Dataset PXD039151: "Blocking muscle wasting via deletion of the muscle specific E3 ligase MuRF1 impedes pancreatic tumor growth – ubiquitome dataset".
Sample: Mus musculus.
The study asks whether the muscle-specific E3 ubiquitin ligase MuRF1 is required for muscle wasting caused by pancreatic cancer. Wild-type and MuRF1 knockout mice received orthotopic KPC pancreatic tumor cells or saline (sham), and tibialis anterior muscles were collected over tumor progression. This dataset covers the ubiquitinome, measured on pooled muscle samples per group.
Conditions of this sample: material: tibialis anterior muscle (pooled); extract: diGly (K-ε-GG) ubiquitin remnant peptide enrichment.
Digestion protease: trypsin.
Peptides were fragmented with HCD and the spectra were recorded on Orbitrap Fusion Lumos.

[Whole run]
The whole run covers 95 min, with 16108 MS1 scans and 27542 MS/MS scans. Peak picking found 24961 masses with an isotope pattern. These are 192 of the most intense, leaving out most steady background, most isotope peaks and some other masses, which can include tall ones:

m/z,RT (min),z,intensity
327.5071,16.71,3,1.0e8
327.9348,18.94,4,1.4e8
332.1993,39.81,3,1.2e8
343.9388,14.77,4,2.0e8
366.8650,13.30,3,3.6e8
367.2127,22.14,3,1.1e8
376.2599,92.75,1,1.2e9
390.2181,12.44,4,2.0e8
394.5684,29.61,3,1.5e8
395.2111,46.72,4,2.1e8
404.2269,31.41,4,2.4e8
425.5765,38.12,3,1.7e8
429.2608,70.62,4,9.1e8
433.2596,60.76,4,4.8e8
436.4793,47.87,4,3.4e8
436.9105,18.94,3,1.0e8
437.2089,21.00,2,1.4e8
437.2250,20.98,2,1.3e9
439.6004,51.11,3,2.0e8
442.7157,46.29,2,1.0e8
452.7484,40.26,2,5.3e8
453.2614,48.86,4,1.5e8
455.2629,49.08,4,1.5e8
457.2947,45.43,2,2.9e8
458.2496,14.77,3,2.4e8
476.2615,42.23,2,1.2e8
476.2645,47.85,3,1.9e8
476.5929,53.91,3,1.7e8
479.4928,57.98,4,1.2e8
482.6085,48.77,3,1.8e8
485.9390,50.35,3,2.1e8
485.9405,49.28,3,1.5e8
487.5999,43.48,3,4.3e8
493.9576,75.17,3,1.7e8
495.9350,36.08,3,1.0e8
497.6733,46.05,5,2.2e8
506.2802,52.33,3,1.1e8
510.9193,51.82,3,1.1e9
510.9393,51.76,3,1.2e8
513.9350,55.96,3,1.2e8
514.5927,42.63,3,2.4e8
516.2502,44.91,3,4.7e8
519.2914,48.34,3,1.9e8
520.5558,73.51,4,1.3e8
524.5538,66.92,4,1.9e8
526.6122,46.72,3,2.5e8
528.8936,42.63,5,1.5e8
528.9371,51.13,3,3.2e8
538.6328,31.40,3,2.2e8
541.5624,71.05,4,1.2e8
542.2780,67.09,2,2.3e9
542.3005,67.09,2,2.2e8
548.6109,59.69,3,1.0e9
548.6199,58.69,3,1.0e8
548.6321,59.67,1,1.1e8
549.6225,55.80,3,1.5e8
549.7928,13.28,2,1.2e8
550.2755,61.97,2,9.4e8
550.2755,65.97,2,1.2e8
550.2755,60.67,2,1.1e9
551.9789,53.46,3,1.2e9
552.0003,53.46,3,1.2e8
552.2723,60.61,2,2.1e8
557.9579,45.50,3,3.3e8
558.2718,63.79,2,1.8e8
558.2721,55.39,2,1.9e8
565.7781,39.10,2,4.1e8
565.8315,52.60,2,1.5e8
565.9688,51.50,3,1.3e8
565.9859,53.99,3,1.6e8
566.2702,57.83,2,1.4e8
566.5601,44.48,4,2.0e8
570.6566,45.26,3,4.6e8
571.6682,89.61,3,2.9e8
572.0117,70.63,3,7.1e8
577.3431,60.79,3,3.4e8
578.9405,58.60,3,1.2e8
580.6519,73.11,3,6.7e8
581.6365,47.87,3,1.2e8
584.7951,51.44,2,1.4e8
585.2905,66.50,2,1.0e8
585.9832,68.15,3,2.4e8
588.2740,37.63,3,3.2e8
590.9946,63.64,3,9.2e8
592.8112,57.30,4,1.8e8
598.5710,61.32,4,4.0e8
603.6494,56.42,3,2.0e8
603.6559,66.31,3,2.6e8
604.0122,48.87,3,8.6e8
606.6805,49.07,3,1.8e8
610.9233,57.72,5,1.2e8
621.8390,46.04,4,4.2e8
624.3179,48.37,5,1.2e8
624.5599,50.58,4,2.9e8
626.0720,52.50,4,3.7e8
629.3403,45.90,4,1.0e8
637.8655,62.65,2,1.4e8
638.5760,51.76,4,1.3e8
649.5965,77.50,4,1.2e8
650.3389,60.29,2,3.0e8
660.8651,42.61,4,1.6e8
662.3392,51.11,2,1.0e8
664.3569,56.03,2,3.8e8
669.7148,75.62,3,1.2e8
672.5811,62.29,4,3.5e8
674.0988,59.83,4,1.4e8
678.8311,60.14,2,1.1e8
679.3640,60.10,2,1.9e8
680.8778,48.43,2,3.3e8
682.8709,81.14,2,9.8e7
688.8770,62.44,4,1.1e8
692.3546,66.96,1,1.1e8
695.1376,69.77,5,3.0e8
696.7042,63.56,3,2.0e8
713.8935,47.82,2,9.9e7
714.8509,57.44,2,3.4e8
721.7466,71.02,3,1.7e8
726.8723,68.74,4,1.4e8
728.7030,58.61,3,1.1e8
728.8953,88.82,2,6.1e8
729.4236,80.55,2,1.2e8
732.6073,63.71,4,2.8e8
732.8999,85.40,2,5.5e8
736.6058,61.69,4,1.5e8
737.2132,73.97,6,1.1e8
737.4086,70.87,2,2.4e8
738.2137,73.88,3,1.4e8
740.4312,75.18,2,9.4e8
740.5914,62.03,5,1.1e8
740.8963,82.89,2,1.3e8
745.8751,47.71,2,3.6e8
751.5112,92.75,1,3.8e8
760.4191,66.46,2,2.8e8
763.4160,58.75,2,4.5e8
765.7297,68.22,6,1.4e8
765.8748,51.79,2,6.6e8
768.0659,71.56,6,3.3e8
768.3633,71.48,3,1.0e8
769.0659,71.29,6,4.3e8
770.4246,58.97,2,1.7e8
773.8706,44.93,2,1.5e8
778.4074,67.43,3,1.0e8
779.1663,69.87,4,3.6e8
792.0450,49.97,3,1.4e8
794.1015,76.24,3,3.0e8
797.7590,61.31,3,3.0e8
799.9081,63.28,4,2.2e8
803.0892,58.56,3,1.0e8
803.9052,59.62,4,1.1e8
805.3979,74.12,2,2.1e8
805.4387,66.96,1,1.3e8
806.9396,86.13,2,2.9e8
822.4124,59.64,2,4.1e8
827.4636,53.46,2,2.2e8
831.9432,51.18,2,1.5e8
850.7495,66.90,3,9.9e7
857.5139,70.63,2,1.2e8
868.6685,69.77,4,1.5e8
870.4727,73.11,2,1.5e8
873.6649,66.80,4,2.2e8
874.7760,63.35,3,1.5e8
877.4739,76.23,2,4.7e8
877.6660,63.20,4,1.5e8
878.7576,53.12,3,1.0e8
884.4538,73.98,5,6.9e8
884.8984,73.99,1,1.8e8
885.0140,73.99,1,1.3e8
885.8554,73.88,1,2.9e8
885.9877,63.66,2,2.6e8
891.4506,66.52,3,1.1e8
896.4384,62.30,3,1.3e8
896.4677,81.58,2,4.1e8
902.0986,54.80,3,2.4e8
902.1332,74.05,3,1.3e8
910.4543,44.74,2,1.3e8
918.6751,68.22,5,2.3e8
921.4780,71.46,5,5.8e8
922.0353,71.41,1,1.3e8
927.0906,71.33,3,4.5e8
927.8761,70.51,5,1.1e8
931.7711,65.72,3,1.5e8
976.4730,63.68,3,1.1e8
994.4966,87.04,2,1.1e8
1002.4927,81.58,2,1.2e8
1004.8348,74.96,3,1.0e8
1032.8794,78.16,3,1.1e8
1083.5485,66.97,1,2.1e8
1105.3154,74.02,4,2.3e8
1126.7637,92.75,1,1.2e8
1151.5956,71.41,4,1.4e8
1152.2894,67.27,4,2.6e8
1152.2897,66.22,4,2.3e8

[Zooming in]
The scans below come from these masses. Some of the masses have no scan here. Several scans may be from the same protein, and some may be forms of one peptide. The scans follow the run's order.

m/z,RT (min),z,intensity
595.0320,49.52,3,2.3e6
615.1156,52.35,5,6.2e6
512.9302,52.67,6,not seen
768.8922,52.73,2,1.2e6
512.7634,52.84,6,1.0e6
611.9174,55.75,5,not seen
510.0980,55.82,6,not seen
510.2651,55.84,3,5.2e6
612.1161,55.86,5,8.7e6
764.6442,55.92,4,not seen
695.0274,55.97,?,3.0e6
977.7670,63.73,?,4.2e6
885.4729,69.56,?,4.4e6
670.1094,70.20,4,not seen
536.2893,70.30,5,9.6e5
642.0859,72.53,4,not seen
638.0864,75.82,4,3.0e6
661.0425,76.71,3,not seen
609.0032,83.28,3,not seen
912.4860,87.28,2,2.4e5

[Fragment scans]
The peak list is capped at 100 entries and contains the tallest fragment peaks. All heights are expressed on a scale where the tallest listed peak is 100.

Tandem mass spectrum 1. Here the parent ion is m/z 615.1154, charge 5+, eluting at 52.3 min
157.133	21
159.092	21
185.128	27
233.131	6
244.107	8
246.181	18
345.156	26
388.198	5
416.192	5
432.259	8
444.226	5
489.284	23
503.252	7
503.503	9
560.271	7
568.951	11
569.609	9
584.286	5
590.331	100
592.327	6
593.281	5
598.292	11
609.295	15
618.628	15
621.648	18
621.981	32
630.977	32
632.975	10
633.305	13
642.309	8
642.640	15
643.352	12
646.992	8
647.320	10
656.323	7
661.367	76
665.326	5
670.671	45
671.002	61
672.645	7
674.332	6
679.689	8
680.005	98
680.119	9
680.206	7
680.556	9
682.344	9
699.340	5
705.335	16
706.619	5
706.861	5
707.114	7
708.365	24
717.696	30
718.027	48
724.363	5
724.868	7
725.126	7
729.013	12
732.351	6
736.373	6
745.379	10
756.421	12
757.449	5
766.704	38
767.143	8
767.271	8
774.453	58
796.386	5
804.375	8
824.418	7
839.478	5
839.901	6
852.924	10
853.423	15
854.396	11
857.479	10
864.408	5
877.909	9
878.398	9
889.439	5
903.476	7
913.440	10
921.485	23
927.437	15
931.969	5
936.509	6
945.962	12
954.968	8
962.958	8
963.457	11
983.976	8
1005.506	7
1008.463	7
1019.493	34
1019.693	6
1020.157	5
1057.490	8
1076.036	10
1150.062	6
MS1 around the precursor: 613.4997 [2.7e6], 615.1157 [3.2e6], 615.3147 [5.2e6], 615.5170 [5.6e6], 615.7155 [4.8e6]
Matched peaks: 246.181: y2 +VK | 432.259: y3 +W | 489.284: y4 +G | 590.331: y5 +T | 661.367: y6 +A | 774.453: y7 +I | 921.485: y8 +M(+15.99) | 185.128: b2 +IA | 936.509: b9 | 824.418: b14²⁺ | 852.924: b15²⁺ +G | 568.951: b15³⁺ | 945.962: b16²⁺ +W | 630.977: b16³⁺ | 1019.493: b17²⁺ +F | 680.005: b17³⁺ | 1076.036: b18²⁺ +I | 717.696: b18³⁺ | 766.704: b19³⁺ +M(+15.99) | 643.352: y6-H2O | 903.476: y8-H2O | 157.133: a2 | 244.107: internal GW | 345.156: internal TGW | 416.192: internal ATGW | 444.226: internal TGWV | 159.092: imm W | 718.027: b18³⁺ 13C | 853.423: b15²⁺ 13C
Call: IAVGIHHAHHHYHHGWFIM(+15.99)IATGWVK
Probability correct: 99%
Other contenders: n/a
Source protein: Trimeric intracellular cation channel type A (Tmem38a, Q3TMP8)

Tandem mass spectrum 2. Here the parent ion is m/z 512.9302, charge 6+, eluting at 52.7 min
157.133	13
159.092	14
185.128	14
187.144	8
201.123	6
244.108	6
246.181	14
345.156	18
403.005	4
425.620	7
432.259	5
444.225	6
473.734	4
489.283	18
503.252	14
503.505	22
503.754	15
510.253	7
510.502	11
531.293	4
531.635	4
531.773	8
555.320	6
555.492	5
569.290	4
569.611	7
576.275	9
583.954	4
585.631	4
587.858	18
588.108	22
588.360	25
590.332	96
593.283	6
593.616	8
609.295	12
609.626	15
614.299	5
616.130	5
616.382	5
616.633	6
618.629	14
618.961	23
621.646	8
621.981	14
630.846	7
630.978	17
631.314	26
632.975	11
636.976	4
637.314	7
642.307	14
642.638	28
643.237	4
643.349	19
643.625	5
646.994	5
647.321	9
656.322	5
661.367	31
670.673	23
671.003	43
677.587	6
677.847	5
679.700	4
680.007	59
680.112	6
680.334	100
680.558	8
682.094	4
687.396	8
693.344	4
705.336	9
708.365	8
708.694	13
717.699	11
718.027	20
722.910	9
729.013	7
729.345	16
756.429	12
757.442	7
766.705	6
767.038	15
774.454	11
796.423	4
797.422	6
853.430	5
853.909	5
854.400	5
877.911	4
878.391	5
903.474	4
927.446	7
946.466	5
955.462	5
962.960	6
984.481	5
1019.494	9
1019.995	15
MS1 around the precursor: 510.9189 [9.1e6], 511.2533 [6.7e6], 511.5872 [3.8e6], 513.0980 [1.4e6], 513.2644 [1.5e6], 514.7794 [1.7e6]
Matched peaks: 246.181: y2 +VK | 432.259: y3 +W | 489.283: y4 +G | 590.332: y5 +T | 661.367: y6 +A | 774.454: y7 +I | 185.128: b2 +IA | 630.978: b16³⁺ | 1019.494: b17²⁺ +F | 680.007: b17³⁺ | 717.699: b18³⁺ +I | 766.705: b19³⁺ +M(+15.99) | 643.349: y6-H2O | 756.429: y7-H2O | 903.474: y8-H2O | 157.133: a2 | 345.156: internal TGW | 444.225: internal TGWV | 159.092: imm W | 631.314: b16³⁺ 13C | 718.027: b18³⁺ 13C | 767.038: b19³⁺ 13C | 1019.995: b17²⁺ 13C
Call: IAVGIHHAHHHYHHGWFIM(+15.99)IATGWVK picked at isotope +1
Probability correct: 90%
Other contenders: n/a
Source protein: Trimeric intracellular cation channel type A (Tmem38a, Q3TMP8)

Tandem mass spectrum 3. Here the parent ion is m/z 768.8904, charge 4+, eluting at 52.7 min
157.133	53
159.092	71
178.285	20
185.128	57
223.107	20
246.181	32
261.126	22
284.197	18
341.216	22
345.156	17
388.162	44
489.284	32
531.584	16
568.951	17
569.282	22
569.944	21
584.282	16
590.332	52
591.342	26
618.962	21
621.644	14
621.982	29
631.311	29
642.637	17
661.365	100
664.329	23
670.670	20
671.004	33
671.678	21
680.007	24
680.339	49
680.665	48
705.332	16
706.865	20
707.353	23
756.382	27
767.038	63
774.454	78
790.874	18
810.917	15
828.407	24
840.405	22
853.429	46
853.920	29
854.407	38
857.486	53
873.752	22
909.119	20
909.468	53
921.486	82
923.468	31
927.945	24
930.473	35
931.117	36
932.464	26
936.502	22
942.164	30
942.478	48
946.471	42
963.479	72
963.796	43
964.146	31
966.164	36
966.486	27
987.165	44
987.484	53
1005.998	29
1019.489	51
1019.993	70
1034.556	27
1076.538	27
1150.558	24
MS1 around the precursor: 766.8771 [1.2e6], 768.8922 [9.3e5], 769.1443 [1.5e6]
Matched peaks: 246.181: y2 +VK | 489.284: y4 +GW | 590.332: y5 +T | 661.365: y6 +A | 774.454: y7 +I | 921.486: y8 +M(+15.99) | 1034.556: y9 +I | 185.128: b2 +IA | 284.197: b3 +V | 341.216: b4 +G | 936.502: b9 | 568.951: b15³⁺ | 1019.489: b17²⁺ +WF | 680.007: b17³⁺ | 857.486: y8-CH4SO | 157.133: a2 | 345.156: internal TGW | 159.092: imm W | 569.282: b15³⁺ 13C | 680.339: b17³⁺ 13C | 1019.993: b17²⁺ 13C
Call: IAVGIHHAHHHYHHGWFIM(+15.99)IATGWVK picked at isotope +1
Probability correct: 90%
Other contenders: n/a
Source protein: Trimeric intracellular cation channel type A (Tmem38a, Q3TMP8)

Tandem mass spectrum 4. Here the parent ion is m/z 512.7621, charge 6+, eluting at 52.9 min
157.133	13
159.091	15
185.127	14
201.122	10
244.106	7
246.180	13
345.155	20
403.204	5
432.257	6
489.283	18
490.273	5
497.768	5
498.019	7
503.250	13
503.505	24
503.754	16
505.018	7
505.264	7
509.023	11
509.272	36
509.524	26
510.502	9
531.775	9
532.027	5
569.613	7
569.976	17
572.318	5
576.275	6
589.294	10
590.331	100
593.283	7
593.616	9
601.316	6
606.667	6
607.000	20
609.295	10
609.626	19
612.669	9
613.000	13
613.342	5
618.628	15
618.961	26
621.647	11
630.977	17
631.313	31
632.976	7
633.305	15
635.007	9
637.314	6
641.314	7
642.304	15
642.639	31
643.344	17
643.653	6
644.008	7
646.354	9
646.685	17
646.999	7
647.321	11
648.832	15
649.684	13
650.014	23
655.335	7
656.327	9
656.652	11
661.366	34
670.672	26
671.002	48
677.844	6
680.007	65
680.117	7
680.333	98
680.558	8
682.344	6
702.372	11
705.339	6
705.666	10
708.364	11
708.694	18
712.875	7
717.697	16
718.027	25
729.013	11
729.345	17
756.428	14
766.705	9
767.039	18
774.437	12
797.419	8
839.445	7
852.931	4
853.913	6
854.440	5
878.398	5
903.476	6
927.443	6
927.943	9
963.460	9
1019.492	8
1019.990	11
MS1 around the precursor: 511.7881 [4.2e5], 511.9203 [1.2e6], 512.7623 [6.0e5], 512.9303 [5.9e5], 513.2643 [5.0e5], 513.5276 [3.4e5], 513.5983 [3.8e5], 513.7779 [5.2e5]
Same neutral mass as scan 1, in a different charge state. The peaks in common include scan 1's b18³⁺, b19³⁺, y2, y3, y4, y5, y6 and y7.
Matched peaks: 246.180: y2 +VK | 432.257: y3 +W | 489.283: y4 +G | 590.331: y5 +T | 661.366: y6 +A | 774.437: y7 +I | 712.875: y12²⁺ | 185.127: b2 +IA | 852.931: b15²⁺ | 630.977: b16³⁺ +W | 1019.492: b17²⁺ +F | 680.007: b17³⁺ | 717.697: b18³⁺ +I | 766.705: b19³⁺ +M(+15.99) | 572.318: y5-H2O | 643.344: y6-H2O | 756.428: y7-H2O | 903.476: y8-H2O | 509.272: y9-NH3²⁺ | 157.133: a2 | 345.155: internal TGW | 159.091: imm W | 631.313: b16³⁺ 13C | 718.027: b18³⁺ 13C | 767.039: b19³⁺ 13C | 1019.990: b17²⁺ 13C
Call: IAVGIHHAHHHYHHGWFIM(+15.99)IATGWVK
Probability correct: 90%
Other contenders: n/a
Source protein: Trimeric intracellular cation channel type A (Tmem38a, Q3TMP8)

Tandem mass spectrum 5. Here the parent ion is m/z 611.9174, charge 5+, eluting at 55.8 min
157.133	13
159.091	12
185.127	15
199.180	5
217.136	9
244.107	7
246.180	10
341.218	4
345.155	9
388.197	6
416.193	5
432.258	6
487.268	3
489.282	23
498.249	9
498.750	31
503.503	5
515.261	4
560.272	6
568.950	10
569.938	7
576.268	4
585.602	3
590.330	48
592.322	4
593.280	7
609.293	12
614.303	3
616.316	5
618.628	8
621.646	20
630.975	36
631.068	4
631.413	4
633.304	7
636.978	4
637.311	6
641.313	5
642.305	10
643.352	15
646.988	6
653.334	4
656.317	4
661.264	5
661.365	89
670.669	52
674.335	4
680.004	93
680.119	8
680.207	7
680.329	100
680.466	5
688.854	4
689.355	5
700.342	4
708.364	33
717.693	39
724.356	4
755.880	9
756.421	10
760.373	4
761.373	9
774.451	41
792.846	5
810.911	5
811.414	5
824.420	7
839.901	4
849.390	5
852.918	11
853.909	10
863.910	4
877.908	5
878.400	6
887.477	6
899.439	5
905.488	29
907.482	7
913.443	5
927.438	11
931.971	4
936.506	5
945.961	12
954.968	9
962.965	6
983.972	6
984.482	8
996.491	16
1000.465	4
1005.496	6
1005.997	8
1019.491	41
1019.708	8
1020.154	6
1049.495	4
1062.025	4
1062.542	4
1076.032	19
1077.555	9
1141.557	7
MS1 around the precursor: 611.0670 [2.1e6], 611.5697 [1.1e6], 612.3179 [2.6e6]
Compared with scan 4, this peptide measures about 15.98 Da lighter. Recurring here: scan 4's b17³⁺, b18³⁺, y2, y3, y4, y5, y6 and y7. Shifted by that mass, divided by the ion's charge: scan 4's b19³⁺ to 761.373.
Matched peaks: 246.180: y2 +VK | 432.258: y3 +W | 489.282: y4 +G | 590.330: y5 +T | 661.365: y6 +A | 774.451: y7 +I | 905.488: y8 +M | 185.127: b2 +IA | 341.218: b4 +VG | 936.506: b9 | 755.880: b13²⁺ | 824.420: b14²⁺ +H | 852.918: b15²⁺ +G | 568.950: b15³⁺ | 945.961: b16²⁺ +W | 630.975: b16³⁺ | 1019.491: b17²⁺ +F | 680.004: b17³⁺ | 1076.032: b18²⁺ +I | 717.693: b18³⁺ | 1141.557: b19²⁺ +M | 761.373: b19³⁺ | 643.352: y6-H2O | 887.477: y8-H2O | 157.133: a2 | 244.107: internal GW | 345.155: internal TGW | 416.193: internal ATGW | 159.091: imm W
Call: IAVGIHHAHHHYHHGWFIMIATGWVK
Probability correct: 99%
Other contenders: n/a
Source protein: Trimeric intracellular cation channel type A (Tmem38a, Q3TMP8)

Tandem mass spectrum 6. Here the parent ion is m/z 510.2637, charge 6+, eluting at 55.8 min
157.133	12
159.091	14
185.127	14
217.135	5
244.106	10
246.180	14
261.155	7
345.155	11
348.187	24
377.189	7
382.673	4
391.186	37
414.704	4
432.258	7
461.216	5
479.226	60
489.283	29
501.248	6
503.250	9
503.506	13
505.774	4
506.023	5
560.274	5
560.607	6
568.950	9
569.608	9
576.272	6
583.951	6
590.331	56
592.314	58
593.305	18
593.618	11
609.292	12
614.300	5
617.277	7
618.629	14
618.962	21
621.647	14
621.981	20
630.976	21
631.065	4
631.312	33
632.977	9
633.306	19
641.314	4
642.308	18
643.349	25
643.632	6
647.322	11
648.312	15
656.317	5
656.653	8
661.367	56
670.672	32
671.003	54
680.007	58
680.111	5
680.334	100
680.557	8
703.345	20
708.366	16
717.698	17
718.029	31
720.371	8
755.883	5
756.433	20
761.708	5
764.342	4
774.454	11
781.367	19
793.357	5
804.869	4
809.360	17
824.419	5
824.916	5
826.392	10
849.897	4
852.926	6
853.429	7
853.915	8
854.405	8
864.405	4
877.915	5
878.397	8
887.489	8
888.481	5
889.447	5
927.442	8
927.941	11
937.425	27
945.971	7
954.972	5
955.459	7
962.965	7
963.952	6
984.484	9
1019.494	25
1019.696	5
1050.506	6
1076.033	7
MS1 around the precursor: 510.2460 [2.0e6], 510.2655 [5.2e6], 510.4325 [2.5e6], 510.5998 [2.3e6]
Matched peaks: 246.180: y2 +VK | 432.258: y3 +W | 489.283: y4 +G | 590.331: y5 +T | 661.367: y6 +A | 774.454: y7 +I | 185.127: b2 +IA | 755.883: b13²⁺ | 824.419: b14²⁺ +H | 852.926: b15²⁺ +G | 568.950: b15³⁺ | 945.971: b16²⁺ +W | 630.976: b16³⁺ | 1019.494: b17²⁺ +F | 680.007: b17³⁺ | 1076.033: b18²⁺ +I | 717.698: b18³⁺ | 643.349: y6-H2O | 756.433: y7-H2O | 887.489: y8-H2O | 888.481: y8-NH3 | 157.133: a2 | 345.155: internal TGW | 159.091: imm W | 631.312: b16³⁺ 13C | 718.029: b18³⁺ 13C | 824.916: b14²⁺ 13C | 853.429: b15²⁺ 13C
Call: IAVGIHHAHHHYHHGWFIMIATGWVK picked at isotope +1
Probability correct: 99%
Other contenders: n/a
Source protein: Trimeric intracellular cation channel type A (Tmem38a, Q3TMP8)

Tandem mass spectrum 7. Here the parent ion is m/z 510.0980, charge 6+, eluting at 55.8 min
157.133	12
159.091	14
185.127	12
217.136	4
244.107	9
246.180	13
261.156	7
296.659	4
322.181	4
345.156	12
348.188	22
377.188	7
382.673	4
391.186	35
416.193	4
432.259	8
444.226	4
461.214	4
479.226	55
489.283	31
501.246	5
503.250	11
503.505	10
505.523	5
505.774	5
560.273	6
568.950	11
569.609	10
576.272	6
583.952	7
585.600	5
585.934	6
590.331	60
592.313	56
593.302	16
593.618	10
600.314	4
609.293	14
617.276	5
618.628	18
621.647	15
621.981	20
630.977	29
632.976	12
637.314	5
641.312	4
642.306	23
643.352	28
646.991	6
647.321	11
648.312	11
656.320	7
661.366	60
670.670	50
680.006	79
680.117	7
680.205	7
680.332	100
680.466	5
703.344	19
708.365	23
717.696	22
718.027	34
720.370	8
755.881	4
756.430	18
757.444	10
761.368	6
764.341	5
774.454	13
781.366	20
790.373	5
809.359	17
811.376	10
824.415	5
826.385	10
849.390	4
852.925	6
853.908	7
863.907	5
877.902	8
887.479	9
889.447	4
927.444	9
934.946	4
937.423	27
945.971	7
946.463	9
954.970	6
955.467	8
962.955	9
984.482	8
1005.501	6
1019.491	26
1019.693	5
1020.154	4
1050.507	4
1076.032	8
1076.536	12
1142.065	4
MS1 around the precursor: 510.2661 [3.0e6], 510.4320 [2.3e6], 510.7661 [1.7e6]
The same neutral mass as scan 5, in a different charge state and at about the same time. Recurring here: scan 5's b18³⁺, b19³⁺, y2, y3, y4, y5, y6 and y7.
Matched peaks: 246.180: y2 +VK | 432.259: y3 +W | 489.283: y4 +G | 590.331: y5 +T | 661.366: y6 +A | 774.454: y7 +I | 185.127: b2 +IA | 755.881: b13²⁺ | 824.415: b14²⁺ +H | 852.925: b15²⁺ +G | 568.950: b15³⁺ | 945.971: b16²⁺ +W | 630.977: b16³⁺ | 1019.491: b17²⁺ +F | 680.006: b17³⁺ | 1076.032: b18²⁺ +I | 717.696: b18³⁺ | 761.368: b19³⁺ +M | 643.352: y6-H2O | 322.181: y6-H2O²⁺ | 756.430: y7-H2O | 887.479: y8-H2O | 157.133: a2 | 345.156: internal TGW | 416.193: internal ATGW | 444.226: internal TGWV | 159.091: imm W | 718.027: b18³⁺ 13C | 1076.536: b18²⁺ 13C
Call: IAVGIHHAHHHYHHGWFIMIATGWVK
Probability correct: 99%
Other contenders: n/a
Source protein: Trimeric intracellular cation channel type A (Tmem38a, Q3TMP8)

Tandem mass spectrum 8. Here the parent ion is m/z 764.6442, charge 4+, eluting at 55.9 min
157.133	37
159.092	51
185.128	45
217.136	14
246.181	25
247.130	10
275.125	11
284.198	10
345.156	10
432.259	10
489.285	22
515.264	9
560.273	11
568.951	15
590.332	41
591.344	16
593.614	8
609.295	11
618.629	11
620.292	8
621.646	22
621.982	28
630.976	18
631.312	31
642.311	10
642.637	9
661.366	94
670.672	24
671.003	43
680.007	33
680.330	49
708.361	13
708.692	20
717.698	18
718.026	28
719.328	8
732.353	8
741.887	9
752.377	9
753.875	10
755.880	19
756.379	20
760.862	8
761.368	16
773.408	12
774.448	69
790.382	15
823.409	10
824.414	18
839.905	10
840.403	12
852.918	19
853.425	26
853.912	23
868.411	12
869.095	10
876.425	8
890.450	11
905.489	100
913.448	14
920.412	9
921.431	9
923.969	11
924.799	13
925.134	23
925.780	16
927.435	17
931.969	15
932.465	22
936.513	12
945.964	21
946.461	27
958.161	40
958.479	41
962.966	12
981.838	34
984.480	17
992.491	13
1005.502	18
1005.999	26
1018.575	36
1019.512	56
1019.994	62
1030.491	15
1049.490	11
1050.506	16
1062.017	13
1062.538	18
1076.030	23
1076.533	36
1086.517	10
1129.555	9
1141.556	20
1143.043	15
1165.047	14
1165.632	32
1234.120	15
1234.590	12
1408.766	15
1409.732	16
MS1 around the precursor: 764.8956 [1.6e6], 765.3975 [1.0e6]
Same neutral mass as scan 5, in a different charge state and at about the same time. Recurring here: scan 5's b19³⁺, y2, y3, y4, y5, y6, y7 and y8.
Matched peaks: 246.181: y2 +VK | 432.259: y3 +W | 489.285: y4 +G | 590.332: y5 +T | 661.366: y6 +A | 774.448: y7 +I | 905.489: y8 +M | 1018.575: y9 +I | 1165.632: y10 +F | 1408.766: y12 +GW | 773.408: y13²⁺ +H | 924.799: y23³⁺ | 185.128: b2 +IA | 284.198: b3 +V | 936.513: b9 | 755.880: b13²⁺ | 824.414: b14²⁺ +H | 852.918: b15²⁺ +G | 568.951: b15³⁺ | 945.964: b16²⁺ +W | 630.976: b16³⁺ | 1019.512: b17²⁺ +F | 680.007: b17³⁺ | 1076.030: b18²⁺ +I | 717.698: b18³⁺ | 1141.556: b19²⁺ +M | 761.368: b19³⁺ | 157.133: a2 | 247.130: internal HH-CO | 275.125: internal HH | 345.156: internal TGW | 159.092: imm W | 631.312: b16³⁺ 13C | 718.026: b18³⁺ 13C | 756.379: b13²⁺ 13C | 853.425: b15²⁺ 13C | 925.134: y23³⁺ 13C | 946.461: b16²⁺ 13C | 1076.533: b18²⁺ 13C
Call: IAVGIHHAHHHYHHGWFIMIATGWVK
Probability correct: 99%
Other contenders: n/a
Source protein: Trimeric intracellular cation channel type A (Tmem38a, Q3TMP8)

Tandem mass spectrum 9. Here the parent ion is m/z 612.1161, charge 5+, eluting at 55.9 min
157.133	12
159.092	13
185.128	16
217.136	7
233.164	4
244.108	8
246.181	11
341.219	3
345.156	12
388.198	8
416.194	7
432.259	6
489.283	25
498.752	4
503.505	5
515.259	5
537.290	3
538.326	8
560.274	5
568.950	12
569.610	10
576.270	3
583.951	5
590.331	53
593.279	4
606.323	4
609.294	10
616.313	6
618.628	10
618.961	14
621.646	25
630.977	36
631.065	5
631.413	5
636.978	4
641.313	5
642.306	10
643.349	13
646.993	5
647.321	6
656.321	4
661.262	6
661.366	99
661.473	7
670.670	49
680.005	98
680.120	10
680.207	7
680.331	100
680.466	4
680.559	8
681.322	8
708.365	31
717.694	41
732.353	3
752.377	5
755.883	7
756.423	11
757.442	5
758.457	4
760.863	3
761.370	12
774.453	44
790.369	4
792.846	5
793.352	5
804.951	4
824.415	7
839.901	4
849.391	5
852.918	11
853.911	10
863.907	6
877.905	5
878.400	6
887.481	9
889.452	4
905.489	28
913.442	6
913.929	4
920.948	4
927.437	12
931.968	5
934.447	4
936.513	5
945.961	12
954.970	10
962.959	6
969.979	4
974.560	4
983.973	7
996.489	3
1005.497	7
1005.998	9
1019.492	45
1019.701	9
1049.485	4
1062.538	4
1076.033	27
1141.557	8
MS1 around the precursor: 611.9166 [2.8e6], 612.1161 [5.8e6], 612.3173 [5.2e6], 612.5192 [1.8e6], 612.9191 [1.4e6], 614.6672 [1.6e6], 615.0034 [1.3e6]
Matched peaks: 246.181: y2 +VK | 432.259: y3 +W | 489.283: y4 +G | 590.331: y5 +T | 661.366: y6 +A | 774.453: y7 +I | 905.489: y8 +M | 185.128: b2 +IA | 341.219: b4 +VG | 936.513: b9 | 537.290: b10²⁺ +H | 755.883: b13²⁺ +HYH | 824.415: b14²⁺ +H | 852.918: b15²⁺ +G | 568.950: b15³⁺ | 945.961: b16²⁺ +W | 630.977: b16³⁺ | 1019.492: b17²⁺ +F | 680.005: b17³⁺ | 1076.033: b18²⁺ +I | 717.694: b18³⁺ | 1141.557: b19²⁺ +M | 761.370: b19³⁺ | 643.349: y6-H2O | 887.481: y8-H2O | 157.133: a2 | 244.108: internal GW | 345.156: internal TGW | 416.194: internal ATGW | 159.092: imm W
Call: IAVGIHHAHHHYHHGWFIMIATGWVK picked at isotope +1
Probability correct: 99%
Other contenders: n/a
Source protein: Trimeric intracellular cation channel type A (Tmem38a, Q3TMP8)

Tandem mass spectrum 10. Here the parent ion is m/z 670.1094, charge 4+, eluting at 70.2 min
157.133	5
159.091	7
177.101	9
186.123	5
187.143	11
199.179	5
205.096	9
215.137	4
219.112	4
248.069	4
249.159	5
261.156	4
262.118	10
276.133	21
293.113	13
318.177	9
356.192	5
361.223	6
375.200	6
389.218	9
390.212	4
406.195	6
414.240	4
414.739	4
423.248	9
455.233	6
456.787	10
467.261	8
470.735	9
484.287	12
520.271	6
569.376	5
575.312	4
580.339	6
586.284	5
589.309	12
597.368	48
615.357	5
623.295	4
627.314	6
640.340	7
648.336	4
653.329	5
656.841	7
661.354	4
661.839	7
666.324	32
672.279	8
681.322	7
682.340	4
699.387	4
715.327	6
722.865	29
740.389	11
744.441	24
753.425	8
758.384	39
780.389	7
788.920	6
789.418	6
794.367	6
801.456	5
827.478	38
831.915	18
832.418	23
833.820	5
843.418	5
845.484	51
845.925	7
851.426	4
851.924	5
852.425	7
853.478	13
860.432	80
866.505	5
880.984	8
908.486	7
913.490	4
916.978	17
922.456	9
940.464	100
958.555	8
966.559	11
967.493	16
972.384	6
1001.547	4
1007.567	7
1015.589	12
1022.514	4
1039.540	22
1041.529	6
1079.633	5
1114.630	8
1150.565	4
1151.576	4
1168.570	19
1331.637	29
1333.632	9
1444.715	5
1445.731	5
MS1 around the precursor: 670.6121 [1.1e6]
Matched peaks: 261.156: y2 +NK | 318.177: y3 +G | 455.233: y4 +H | 586.284: y5 +M | 715.327: y6 +E | 843.418: y7 +K | 940.464: y8 +P | 470.735: y8²⁺ | 1039.540: y9 +V | 520.271: y9²⁺ | 1168.570: y10 +E | 1331.637: y11 +Y | 666.324: y11²⁺ | 1444.715: y12 +I | 722.865: y12²⁺ | 758.384: y13²⁺ +A | 831.915: y14²⁺ +F | 860.432: y15²⁺ +G | 916.978: y16²⁺ +I | 967.493: y17²⁺ +T | 484.287: b5 | 597.368: b6 +L | 744.441: b7 +F | 845.484: b8 +T | 423.248: b8²⁺ | 958.555: b9 +I | 1015.589: b10 +G | 922.456: y8-H2O | 1022.514: y9-NH3 | 1150.565: y10-H2O | 851.426: y15-H2O²⁺ | 851.924: y15-NH3²⁺ | 467.261: b5-NH3 | 580.339: b6-NH3 | 827.478: b8-H2O | 414.240: b8-H2O²⁺ | 414.739: b8-NH3²⁺ | 569.376: a6 | 177.101: internal GF-CO | 187.143: internal TI-CO | 205.096: internal GF | 215.137: internal TI | 219.112: internal FA | 276.133: internal GFA | 293.113: internal YE | 356.192: internal LGAN | 375.200: internal NLF | 389.218: internal IGFA | 406.195: internal IYE | 623.295: internal PKEMH | 832.418: y14²⁺ 13C | 852.425: y15-NH3²⁺ 13C | 1151.576: y10-H2O 13C
Call: KLGANLFTIGFAIYEVPKEMHGNK
Probability correct: 99%
Other contenders: n/a
Source protein: Calpain-3 (Capn3, Q64691)

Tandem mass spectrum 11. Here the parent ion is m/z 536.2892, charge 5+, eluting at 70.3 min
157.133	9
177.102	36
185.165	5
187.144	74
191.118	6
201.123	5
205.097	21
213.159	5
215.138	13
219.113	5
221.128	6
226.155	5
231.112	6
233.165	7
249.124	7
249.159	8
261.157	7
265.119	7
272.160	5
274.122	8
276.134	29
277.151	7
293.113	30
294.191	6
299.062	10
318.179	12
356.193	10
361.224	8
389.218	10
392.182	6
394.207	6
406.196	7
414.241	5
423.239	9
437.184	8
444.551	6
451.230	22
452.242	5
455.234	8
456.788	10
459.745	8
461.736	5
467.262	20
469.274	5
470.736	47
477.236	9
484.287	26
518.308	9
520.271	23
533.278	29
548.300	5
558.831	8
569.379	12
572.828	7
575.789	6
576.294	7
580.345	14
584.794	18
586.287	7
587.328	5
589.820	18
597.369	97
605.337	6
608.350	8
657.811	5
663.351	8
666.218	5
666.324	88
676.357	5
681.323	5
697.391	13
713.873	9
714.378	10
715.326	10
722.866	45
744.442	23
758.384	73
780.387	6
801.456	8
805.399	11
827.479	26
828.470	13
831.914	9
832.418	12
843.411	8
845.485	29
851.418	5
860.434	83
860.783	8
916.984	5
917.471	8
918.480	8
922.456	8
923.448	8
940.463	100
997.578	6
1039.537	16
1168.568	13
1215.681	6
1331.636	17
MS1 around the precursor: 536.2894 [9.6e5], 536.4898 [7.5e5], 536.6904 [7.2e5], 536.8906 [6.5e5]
Same neutral mass as scan 10, at another charge and at about the same time. The peaks in common include scan 10's y10, y11, y11²⁺, y12²⁺, y13²⁺, y14²⁺, y15²⁺ and y16²⁺.
Matched peaks: 261.157: y2 +NK | 318.179: y3 +G | 455.234: y4 +H | 586.287: y5 +M | 715.326: y6 +E | 843.411: y7 +K | 940.463: y8 +P | 470.736: y8²⁺ | 1039.537: y9 +V | 520.271: y9²⁺ | 1168.568: y10 +E | 584.794: y10²⁺ | 1331.636: y11 +Y | 666.324: y11²⁺ | 444.551: y11³⁺ | 722.866: y12²⁺ +I | 758.384: y13²⁺ +A | 831.914: y14²⁺ +F | 860.434: y15²⁺ +G | 916.984: y16²⁺ +I | 484.287: b5 | 597.369: b6 +L | 744.442: b7 +F | 845.485: b8 +T | 423.239: b8²⁺ | 922.456: y8-H2O | 923.448: y8-NH3 | 461.736: y8-H2O²⁺ | 575.789: y10-H2O²⁺ | 657.811: y11-NH3²⁺ | 713.873: y12-H2O²⁺ | 851.418: y15-H2O²⁺ | 467.262: b5-NH3 | 580.345: b6-NH3 | 827.479: b8-H2O | 828.470: b8-NH3 | 414.241: b8-H2O²⁺ | 997.578: b10-H2O | 572.828: b11-H2O²⁺ | 1215.681: b12-H2O | 608.350: b12-H2O²⁺ | 569.379: a6 | 177.102: internal GF-CO | 187.144: internal TI-CO | 191.118: internal FA-CO | 205.097: internal GF | 215.138: internal TI | 219.113: internal FA | 221.128: internal FT-CO | 226.155: internal PK | 231.112: internal FT-H2O | 249.124: internal FT | 265.119: internal YE-CO | 272.160: internal TIG | 276.134: internal GFA | 293.113: internal YE | 356.193: internal LGAN | 389.218: internal IGFA | 392.182: internal YEV | 406.196: internal IYE | 477.236: internal AIYE | 576.294: y10-H2O²⁺ 13C | 714.378: y12-H2O²⁺ 13C | 832.418: y14²⁺ 13C
Call: KLGANLFTIGFAIYEVPKEMHGNK
Probability correct: 99%
Other contenders: n/a
Source protein: Calpain-3 (Capn3, Q64691)

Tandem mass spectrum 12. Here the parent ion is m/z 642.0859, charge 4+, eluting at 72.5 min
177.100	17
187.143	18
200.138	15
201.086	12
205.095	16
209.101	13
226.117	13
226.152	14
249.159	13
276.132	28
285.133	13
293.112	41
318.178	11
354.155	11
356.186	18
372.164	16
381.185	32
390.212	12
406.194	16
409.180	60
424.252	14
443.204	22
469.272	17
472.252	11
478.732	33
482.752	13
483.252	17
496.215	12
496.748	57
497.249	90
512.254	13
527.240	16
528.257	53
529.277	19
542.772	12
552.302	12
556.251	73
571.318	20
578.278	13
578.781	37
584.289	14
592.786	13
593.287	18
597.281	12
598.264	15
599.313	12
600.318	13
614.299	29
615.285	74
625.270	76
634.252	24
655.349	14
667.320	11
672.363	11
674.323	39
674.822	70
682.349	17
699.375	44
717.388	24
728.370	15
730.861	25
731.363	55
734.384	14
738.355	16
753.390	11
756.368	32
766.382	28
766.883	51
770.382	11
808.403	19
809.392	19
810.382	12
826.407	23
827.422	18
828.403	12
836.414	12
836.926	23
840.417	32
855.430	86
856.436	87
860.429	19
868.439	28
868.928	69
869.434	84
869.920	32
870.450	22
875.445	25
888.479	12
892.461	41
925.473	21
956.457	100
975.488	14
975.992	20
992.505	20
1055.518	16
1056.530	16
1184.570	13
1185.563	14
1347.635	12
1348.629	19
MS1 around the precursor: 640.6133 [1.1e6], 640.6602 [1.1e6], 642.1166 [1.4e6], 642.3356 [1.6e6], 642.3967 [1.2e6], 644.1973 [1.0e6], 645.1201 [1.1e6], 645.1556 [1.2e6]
Matched peaks: 318.178: y3 +GNK | 956.457: y8 | 478.732: y8²⁺ | 1055.518: y9 +V | 1184.570: y10 +E | 592.786: y10²⁺ | 1347.635: y11 +Y | 674.323: y11²⁺ | 730.861: y12²⁺ +I | 766.382: y13²⁺ +A | 868.439: y15²⁺ +GF | 975.488: y17²⁺ +TI | 356.186: b4 | 469.272: b5 +L | 717.388: b7 +FT | 892.461: y8-CH4SO | 734.384: y13-CH4SO²⁺ | 599.313: b6-NH3 | 699.375: b7-H2O | 593.287: y10²⁺ 13C | 766.883: y13²⁺ 13C | 975.992: y17²⁺ 13C | 1056.530: y9 13C | 1348.629: y11 13C
Call: LGANLFTIGFAIYEVPKEM(+15.99)HGNK
Probability correct: 99%
Other contenders: n/a
Source protein: Calpain-3 (Capn3, Q64691)

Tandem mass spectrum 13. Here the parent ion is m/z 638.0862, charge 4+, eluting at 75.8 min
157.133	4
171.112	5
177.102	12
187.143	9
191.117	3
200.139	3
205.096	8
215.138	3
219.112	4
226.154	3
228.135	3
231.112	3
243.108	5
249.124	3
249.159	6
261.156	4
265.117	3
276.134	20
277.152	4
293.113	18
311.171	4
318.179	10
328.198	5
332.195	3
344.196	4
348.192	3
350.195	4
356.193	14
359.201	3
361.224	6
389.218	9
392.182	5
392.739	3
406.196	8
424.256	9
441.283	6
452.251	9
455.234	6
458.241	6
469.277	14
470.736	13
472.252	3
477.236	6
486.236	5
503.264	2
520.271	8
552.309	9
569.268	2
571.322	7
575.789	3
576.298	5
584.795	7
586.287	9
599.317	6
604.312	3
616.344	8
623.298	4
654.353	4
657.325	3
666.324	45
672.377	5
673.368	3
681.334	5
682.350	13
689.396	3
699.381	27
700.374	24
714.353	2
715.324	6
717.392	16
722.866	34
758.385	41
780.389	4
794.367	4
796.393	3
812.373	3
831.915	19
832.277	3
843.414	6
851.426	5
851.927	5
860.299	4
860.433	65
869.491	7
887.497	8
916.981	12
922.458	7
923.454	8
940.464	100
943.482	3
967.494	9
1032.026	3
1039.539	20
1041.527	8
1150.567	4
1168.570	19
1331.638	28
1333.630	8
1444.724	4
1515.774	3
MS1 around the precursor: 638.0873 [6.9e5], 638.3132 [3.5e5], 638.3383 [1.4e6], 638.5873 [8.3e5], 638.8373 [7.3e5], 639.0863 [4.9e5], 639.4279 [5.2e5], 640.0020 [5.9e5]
Against scan 12, this peptide measures about 16.00 Da lighter. Shared peaks include scan 12's b4, b5, b7 and y3. Moved by the same mass, divided by the ion's charge: that scan's y8 to 940.464, y8²⁺ to 470.736, y9 to 1039.539, y10 to 1168.570, y10²⁺ to 584.795.
Matched peaks: 261.156: y2 +NK | 318.179: y3 +G | 455.234: y4 +H | 715.324: y6 +EM | 843.414: y7 +K | 940.464: y8 +P | 470.736: y8²⁺ | 1039.539: y9 +V | 520.271: y9²⁺ | 1168.570: y10 +E | 584.795: y10²⁺ | 1331.638: y11 +Y | 666.324: y11²⁺ | 1444.724: y12 +I | 722.866: y12²⁺ | 1515.774: y13 +A | 758.385: y13²⁺ | 831.915: y14²⁺ +F | 860.433: y15²⁺ +G | 916.981: y16²⁺ +I | 967.494: y17²⁺ +T | 171.112: b2 +LG | 356.193: b4 +AN | 469.277: b5 +L | 616.344: b6 +F | 717.392: b7 +T | 887.497: b9 +IG | 922.458: y8-H2O | 1150.567: y10-H2O | 575.789: y10-H2O²⁺ | 657.325: y11-H2O²⁺ | 714.353: y12-NH3²⁺ | 851.426: y15-H2O²⁺ | 851.927: y15-NH3²⁺ | 1032.026: y18-H2O²⁺ | 452.251: b5-NH3 | 599.317: b6-NH3 | 699.381: b7-H2O | 700.374: b7-NH3 | 869.491: b9-H2O | 328.198: a4 | 441.283: a5 | 689.396: a7 | 177.102: internal GF-CO | 187.143: internal TI-CO | 191.117: internal FA-CO | 200.139: internal NL-CO | 205.096: internal GF | 215.138: internal TI | 219.112: internal FA | 226.154: internal PK | 228.135: internal NL | 231.112: internal FT-H2O | 243.108: internal GAN | 249.124: internal FT | 265.117: internal YE-CO | 276.134: internal GFA | 293.113: internal YE | 332.195: internal FAI | 348.192: internal AIY | 389.218: internal IGFA | 392.182: internal YEV | 406.196: internal IYE | 477.236: internal AIYE | 486.236: internal PKEM | 623.298: internal PKEMH | 923.454: y8-H2O 13C
Call: LGANLFTIGFAIYEVPKEMHGNK
Probability correct: 99%
Other contenders: n/a
Source protein: Calpain-3 (Capn3, Q64691)

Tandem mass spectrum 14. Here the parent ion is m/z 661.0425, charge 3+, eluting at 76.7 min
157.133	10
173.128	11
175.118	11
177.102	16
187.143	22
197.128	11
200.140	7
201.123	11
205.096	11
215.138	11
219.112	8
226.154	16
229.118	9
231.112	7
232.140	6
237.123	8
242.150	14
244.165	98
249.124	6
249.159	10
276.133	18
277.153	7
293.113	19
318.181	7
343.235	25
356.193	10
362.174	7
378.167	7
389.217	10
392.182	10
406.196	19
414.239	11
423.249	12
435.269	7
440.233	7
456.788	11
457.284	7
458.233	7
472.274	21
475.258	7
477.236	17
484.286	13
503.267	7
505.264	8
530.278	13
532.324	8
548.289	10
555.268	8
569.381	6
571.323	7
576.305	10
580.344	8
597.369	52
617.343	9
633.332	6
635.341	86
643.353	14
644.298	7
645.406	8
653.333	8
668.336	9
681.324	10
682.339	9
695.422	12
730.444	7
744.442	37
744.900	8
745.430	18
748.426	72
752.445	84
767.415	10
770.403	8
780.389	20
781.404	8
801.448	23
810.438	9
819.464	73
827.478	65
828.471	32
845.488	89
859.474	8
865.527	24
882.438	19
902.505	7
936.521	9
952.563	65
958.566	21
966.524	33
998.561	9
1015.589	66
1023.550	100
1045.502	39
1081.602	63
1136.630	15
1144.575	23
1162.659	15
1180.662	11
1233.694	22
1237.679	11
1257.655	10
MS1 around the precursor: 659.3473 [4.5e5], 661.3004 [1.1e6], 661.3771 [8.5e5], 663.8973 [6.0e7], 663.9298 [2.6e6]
Against scan 10, the neutral mass is about 696.30 Da lighter. Recurring here: scan 10's b5, b6, b7, b8, b8²⁺, b9 and b10. Moved by the same mass: scan 10's y8 to 244.165 (y2 here), y9 to 343.235 (y3 here), y10 to 472.274 (y4 here), y11 to 635.341 (y5 here), y12 to 748.426 (y6 here).
Matched peaks: 244.165: y2 +PK | 343.235: y3 +V | 472.274: y4 +E | 635.341: y5 +Y | 748.426: y6 +I | 819.464: y7 +A | 966.524: y8 +F | 1023.550: y9 +G | 1136.630: y10 +I | 1237.679: y11 +T | 484.286: b5 | 597.369: b6 +L | 744.442: b7 +F | 845.488: b8 +T | 423.249: b8²⁺ | 958.566: b9 +I | 1015.589: b10 +G | 1162.659: b11 +F | 1233.694: b12 +A | 617.343: b12²⁺ | 226.154: y2-H2O | 801.448: y7-H2O | 475.258: y8-NH3²⁺ | 503.267: y9-H2O²⁺ | 580.344: b6-NH3 | 827.478: b8-H2O | 828.471: b8-NH3 | 414.239: b8-H2O²⁺ | 998.561: b10-NH3 | 177.102: internal GF-CO | 187.143: internal TI-CO | 197.128: internal VP | 205.096: internal GF | 215.138: internal TI | 219.112: internal FA | 229.118: internal EV | 231.112: internal FT-H2O | 242.150: internal LGA | 249.124: internal FT | 249.159: internal IY-CO | 276.133: internal GFA | 277.153: internal IY | 293.113: internal YE | 318.181: internal IGF | 356.193: internal LGAN | 389.217: internal IGFA | 392.182: internal YEV | 406.196: internal IYE | 477.236: internal AIYE | 505.264: internal IYEV
Call: KLGANLFTIGFAIYEVPK
Probability correct: 99%
Other contenders: n/a
Source protein: Calpain-3 (Capn3, Q64691)
Probably co-isolated: VTYVDFLVYDVLDQHR (3+, m/z 661.34): 175.118: y1 | 201.123: b2 | 440.233: y3 | 767.415: y6 | 882.438: y7 | 1045.502: y8 | 1144.575: y9 | 1257.655: y10

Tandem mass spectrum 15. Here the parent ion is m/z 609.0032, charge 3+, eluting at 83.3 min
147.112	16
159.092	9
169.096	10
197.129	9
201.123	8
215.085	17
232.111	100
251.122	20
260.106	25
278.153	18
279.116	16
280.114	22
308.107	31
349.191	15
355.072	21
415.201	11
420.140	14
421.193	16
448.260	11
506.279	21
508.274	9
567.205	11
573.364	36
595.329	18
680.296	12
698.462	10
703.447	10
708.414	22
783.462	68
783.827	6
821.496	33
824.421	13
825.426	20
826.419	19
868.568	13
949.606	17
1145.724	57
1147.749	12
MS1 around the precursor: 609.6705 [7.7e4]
Matched peaks: 147.112: y1 +K | 278.153: y2 +M | 349.191: y3 +A | 448.260: y4 +V | 595.329: y5 +F | 708.414: y6 +I | 821.496: y7 +L | 949.606: y8 +K | 1145.724: y10 +PV | 573.364: y10²⁺ | 703.447: y12²⁺ +FL | 783.462: y13²⁺ +C(+57.02) | 260.106: b2 +C(+57.02)V | 420.140: b3 +C(+57.02) | 567.205: b4 +F | 680.296: b5 +L | 232.111: a2 | 197.129: internal PV | 280.114: internal C(+57.02)F-CO | 308.107: internal C(+57.02)F | 421.193: internal C(+57.02)FL | 698.462: internal PVKLIF
Call: C(+57.02)VC(+57.02)FLPVKLIFVAMK
Probability correct: 99%
Other contenders: n/a
Source protein: Trimeric intracellular cation channel type A (Tmem38a, Q3TMP8)

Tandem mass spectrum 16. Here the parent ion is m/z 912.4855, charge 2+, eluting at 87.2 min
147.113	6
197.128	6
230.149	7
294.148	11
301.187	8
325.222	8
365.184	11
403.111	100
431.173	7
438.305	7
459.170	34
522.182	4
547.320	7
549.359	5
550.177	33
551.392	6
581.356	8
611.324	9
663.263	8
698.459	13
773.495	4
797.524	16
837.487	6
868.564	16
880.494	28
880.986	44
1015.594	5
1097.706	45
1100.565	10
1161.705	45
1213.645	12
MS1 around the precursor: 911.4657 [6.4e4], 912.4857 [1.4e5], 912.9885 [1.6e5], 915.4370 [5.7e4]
Matched peaks: 147.113: y1 +K | 294.148: y2 +M(+15.99) | 365.184: y3 +A | 611.324: y5 +FV | 837.487: y7 +LI | 1161.705: y10 +PVK | 581.356: y10²⁺ | 403.111: b3 +C(+39.99)VC(+57.02) | 550.177: b4 +F | 663.263: b5 +L | 1100.565: b9 | 1213.645: b10 +I | 230.149: y2-CH4SO | 301.187: y3-CH4SO | 547.320: y5-CH4SO | 773.495: y7-CH4SO | 1097.706: y10-CH4SO | 549.359: y10-CH4SO²⁺ | 522.182: a4 | 197.128: internal PV | 325.222: internal PVK | 438.305: internal LPVK | 551.392: internal PVKLI | 698.459: internal PVKLIF
Call: C(+39.99)VC(+57.02)FLPVKLIFVAM(+15.99)K
Probability correct: 75%
Other contenders: n/a
Source protein: Trimeric intracellular cation channel type A (Tmem38a, Q3TMP8), if the peptide is right

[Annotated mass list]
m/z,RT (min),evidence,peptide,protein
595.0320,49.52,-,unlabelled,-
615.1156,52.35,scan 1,IAVGIHHAHHHYHHGWFIM(+15.99)IATGWVK,Tmem38a
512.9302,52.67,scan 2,IAVGIHHAHHHYHHGWFIM(+15.99)IATGWVK picked at isotope +1,Tmem38a
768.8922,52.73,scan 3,IAVGIHHAHHHYHHGWFIM(+15.99)IATGWVK picked at isotope +1,Tmem38a
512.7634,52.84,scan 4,IAVGIHHAHHHYHHGWFIM(+15.99)IATGWVK,Tmem38a
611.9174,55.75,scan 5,IAVGIHHAHHHYHHGWFIMIATGWVK,Tmem38a
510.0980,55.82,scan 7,IAVGIHHAHHHYHHGWFIMIATGWVK,Tmem38a
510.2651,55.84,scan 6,IAVGIHHAHHHYHHGWFIMIATGWVK picked at isotope +1,Tmem38a
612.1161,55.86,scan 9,IAVGIHHAHHHYHHGWFIMIATGWVK picked at isotope +1,Tmem38a
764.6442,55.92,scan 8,IAVGIHHAHHHYHHGWFIMIATGWVK,Tmem38a
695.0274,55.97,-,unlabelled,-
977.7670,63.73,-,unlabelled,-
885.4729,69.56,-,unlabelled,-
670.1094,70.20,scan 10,KLGANLFTIGFAIYEVPKEMHGNK,Capn3
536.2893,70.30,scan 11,KLGANLFTIGFAIYEVPKEMHGNK,Capn3
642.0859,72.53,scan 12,LGANLFTIGFAIYEVPKEM(+15.99)HGNK,Capn3
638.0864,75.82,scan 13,LGANLFTIGFAIYEVPKEMHGNK,Capn3
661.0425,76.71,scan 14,KLGANLFTIGFAIYEVPK,Capn3
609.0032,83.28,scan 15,C(+57.02)VC(+57.02)FLPVKLIFVAMK,Tmem38a
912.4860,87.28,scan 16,C(+39.99)VC(+57.02)FLPVKLIFVAM(+15.99)K (uncertain),"Tmem38a, if the peptide is right"

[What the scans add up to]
- Scans 1, 2, 3, 4, 5, 6, 7, 8, 9 and 15: 2 peptides of Trimeric intracellular cation channel type A (Tmem38a, Q3TMP8). These scans cover residues 108-122 and 130-155 of its 298 residues. Scan 16 may belong here too.
- Scans 10, 11, 12, 13 and 14: 3 peptides of Calpain-3 (Capn3, Q64691). These scans cover residues 494-517 of its 821 residues.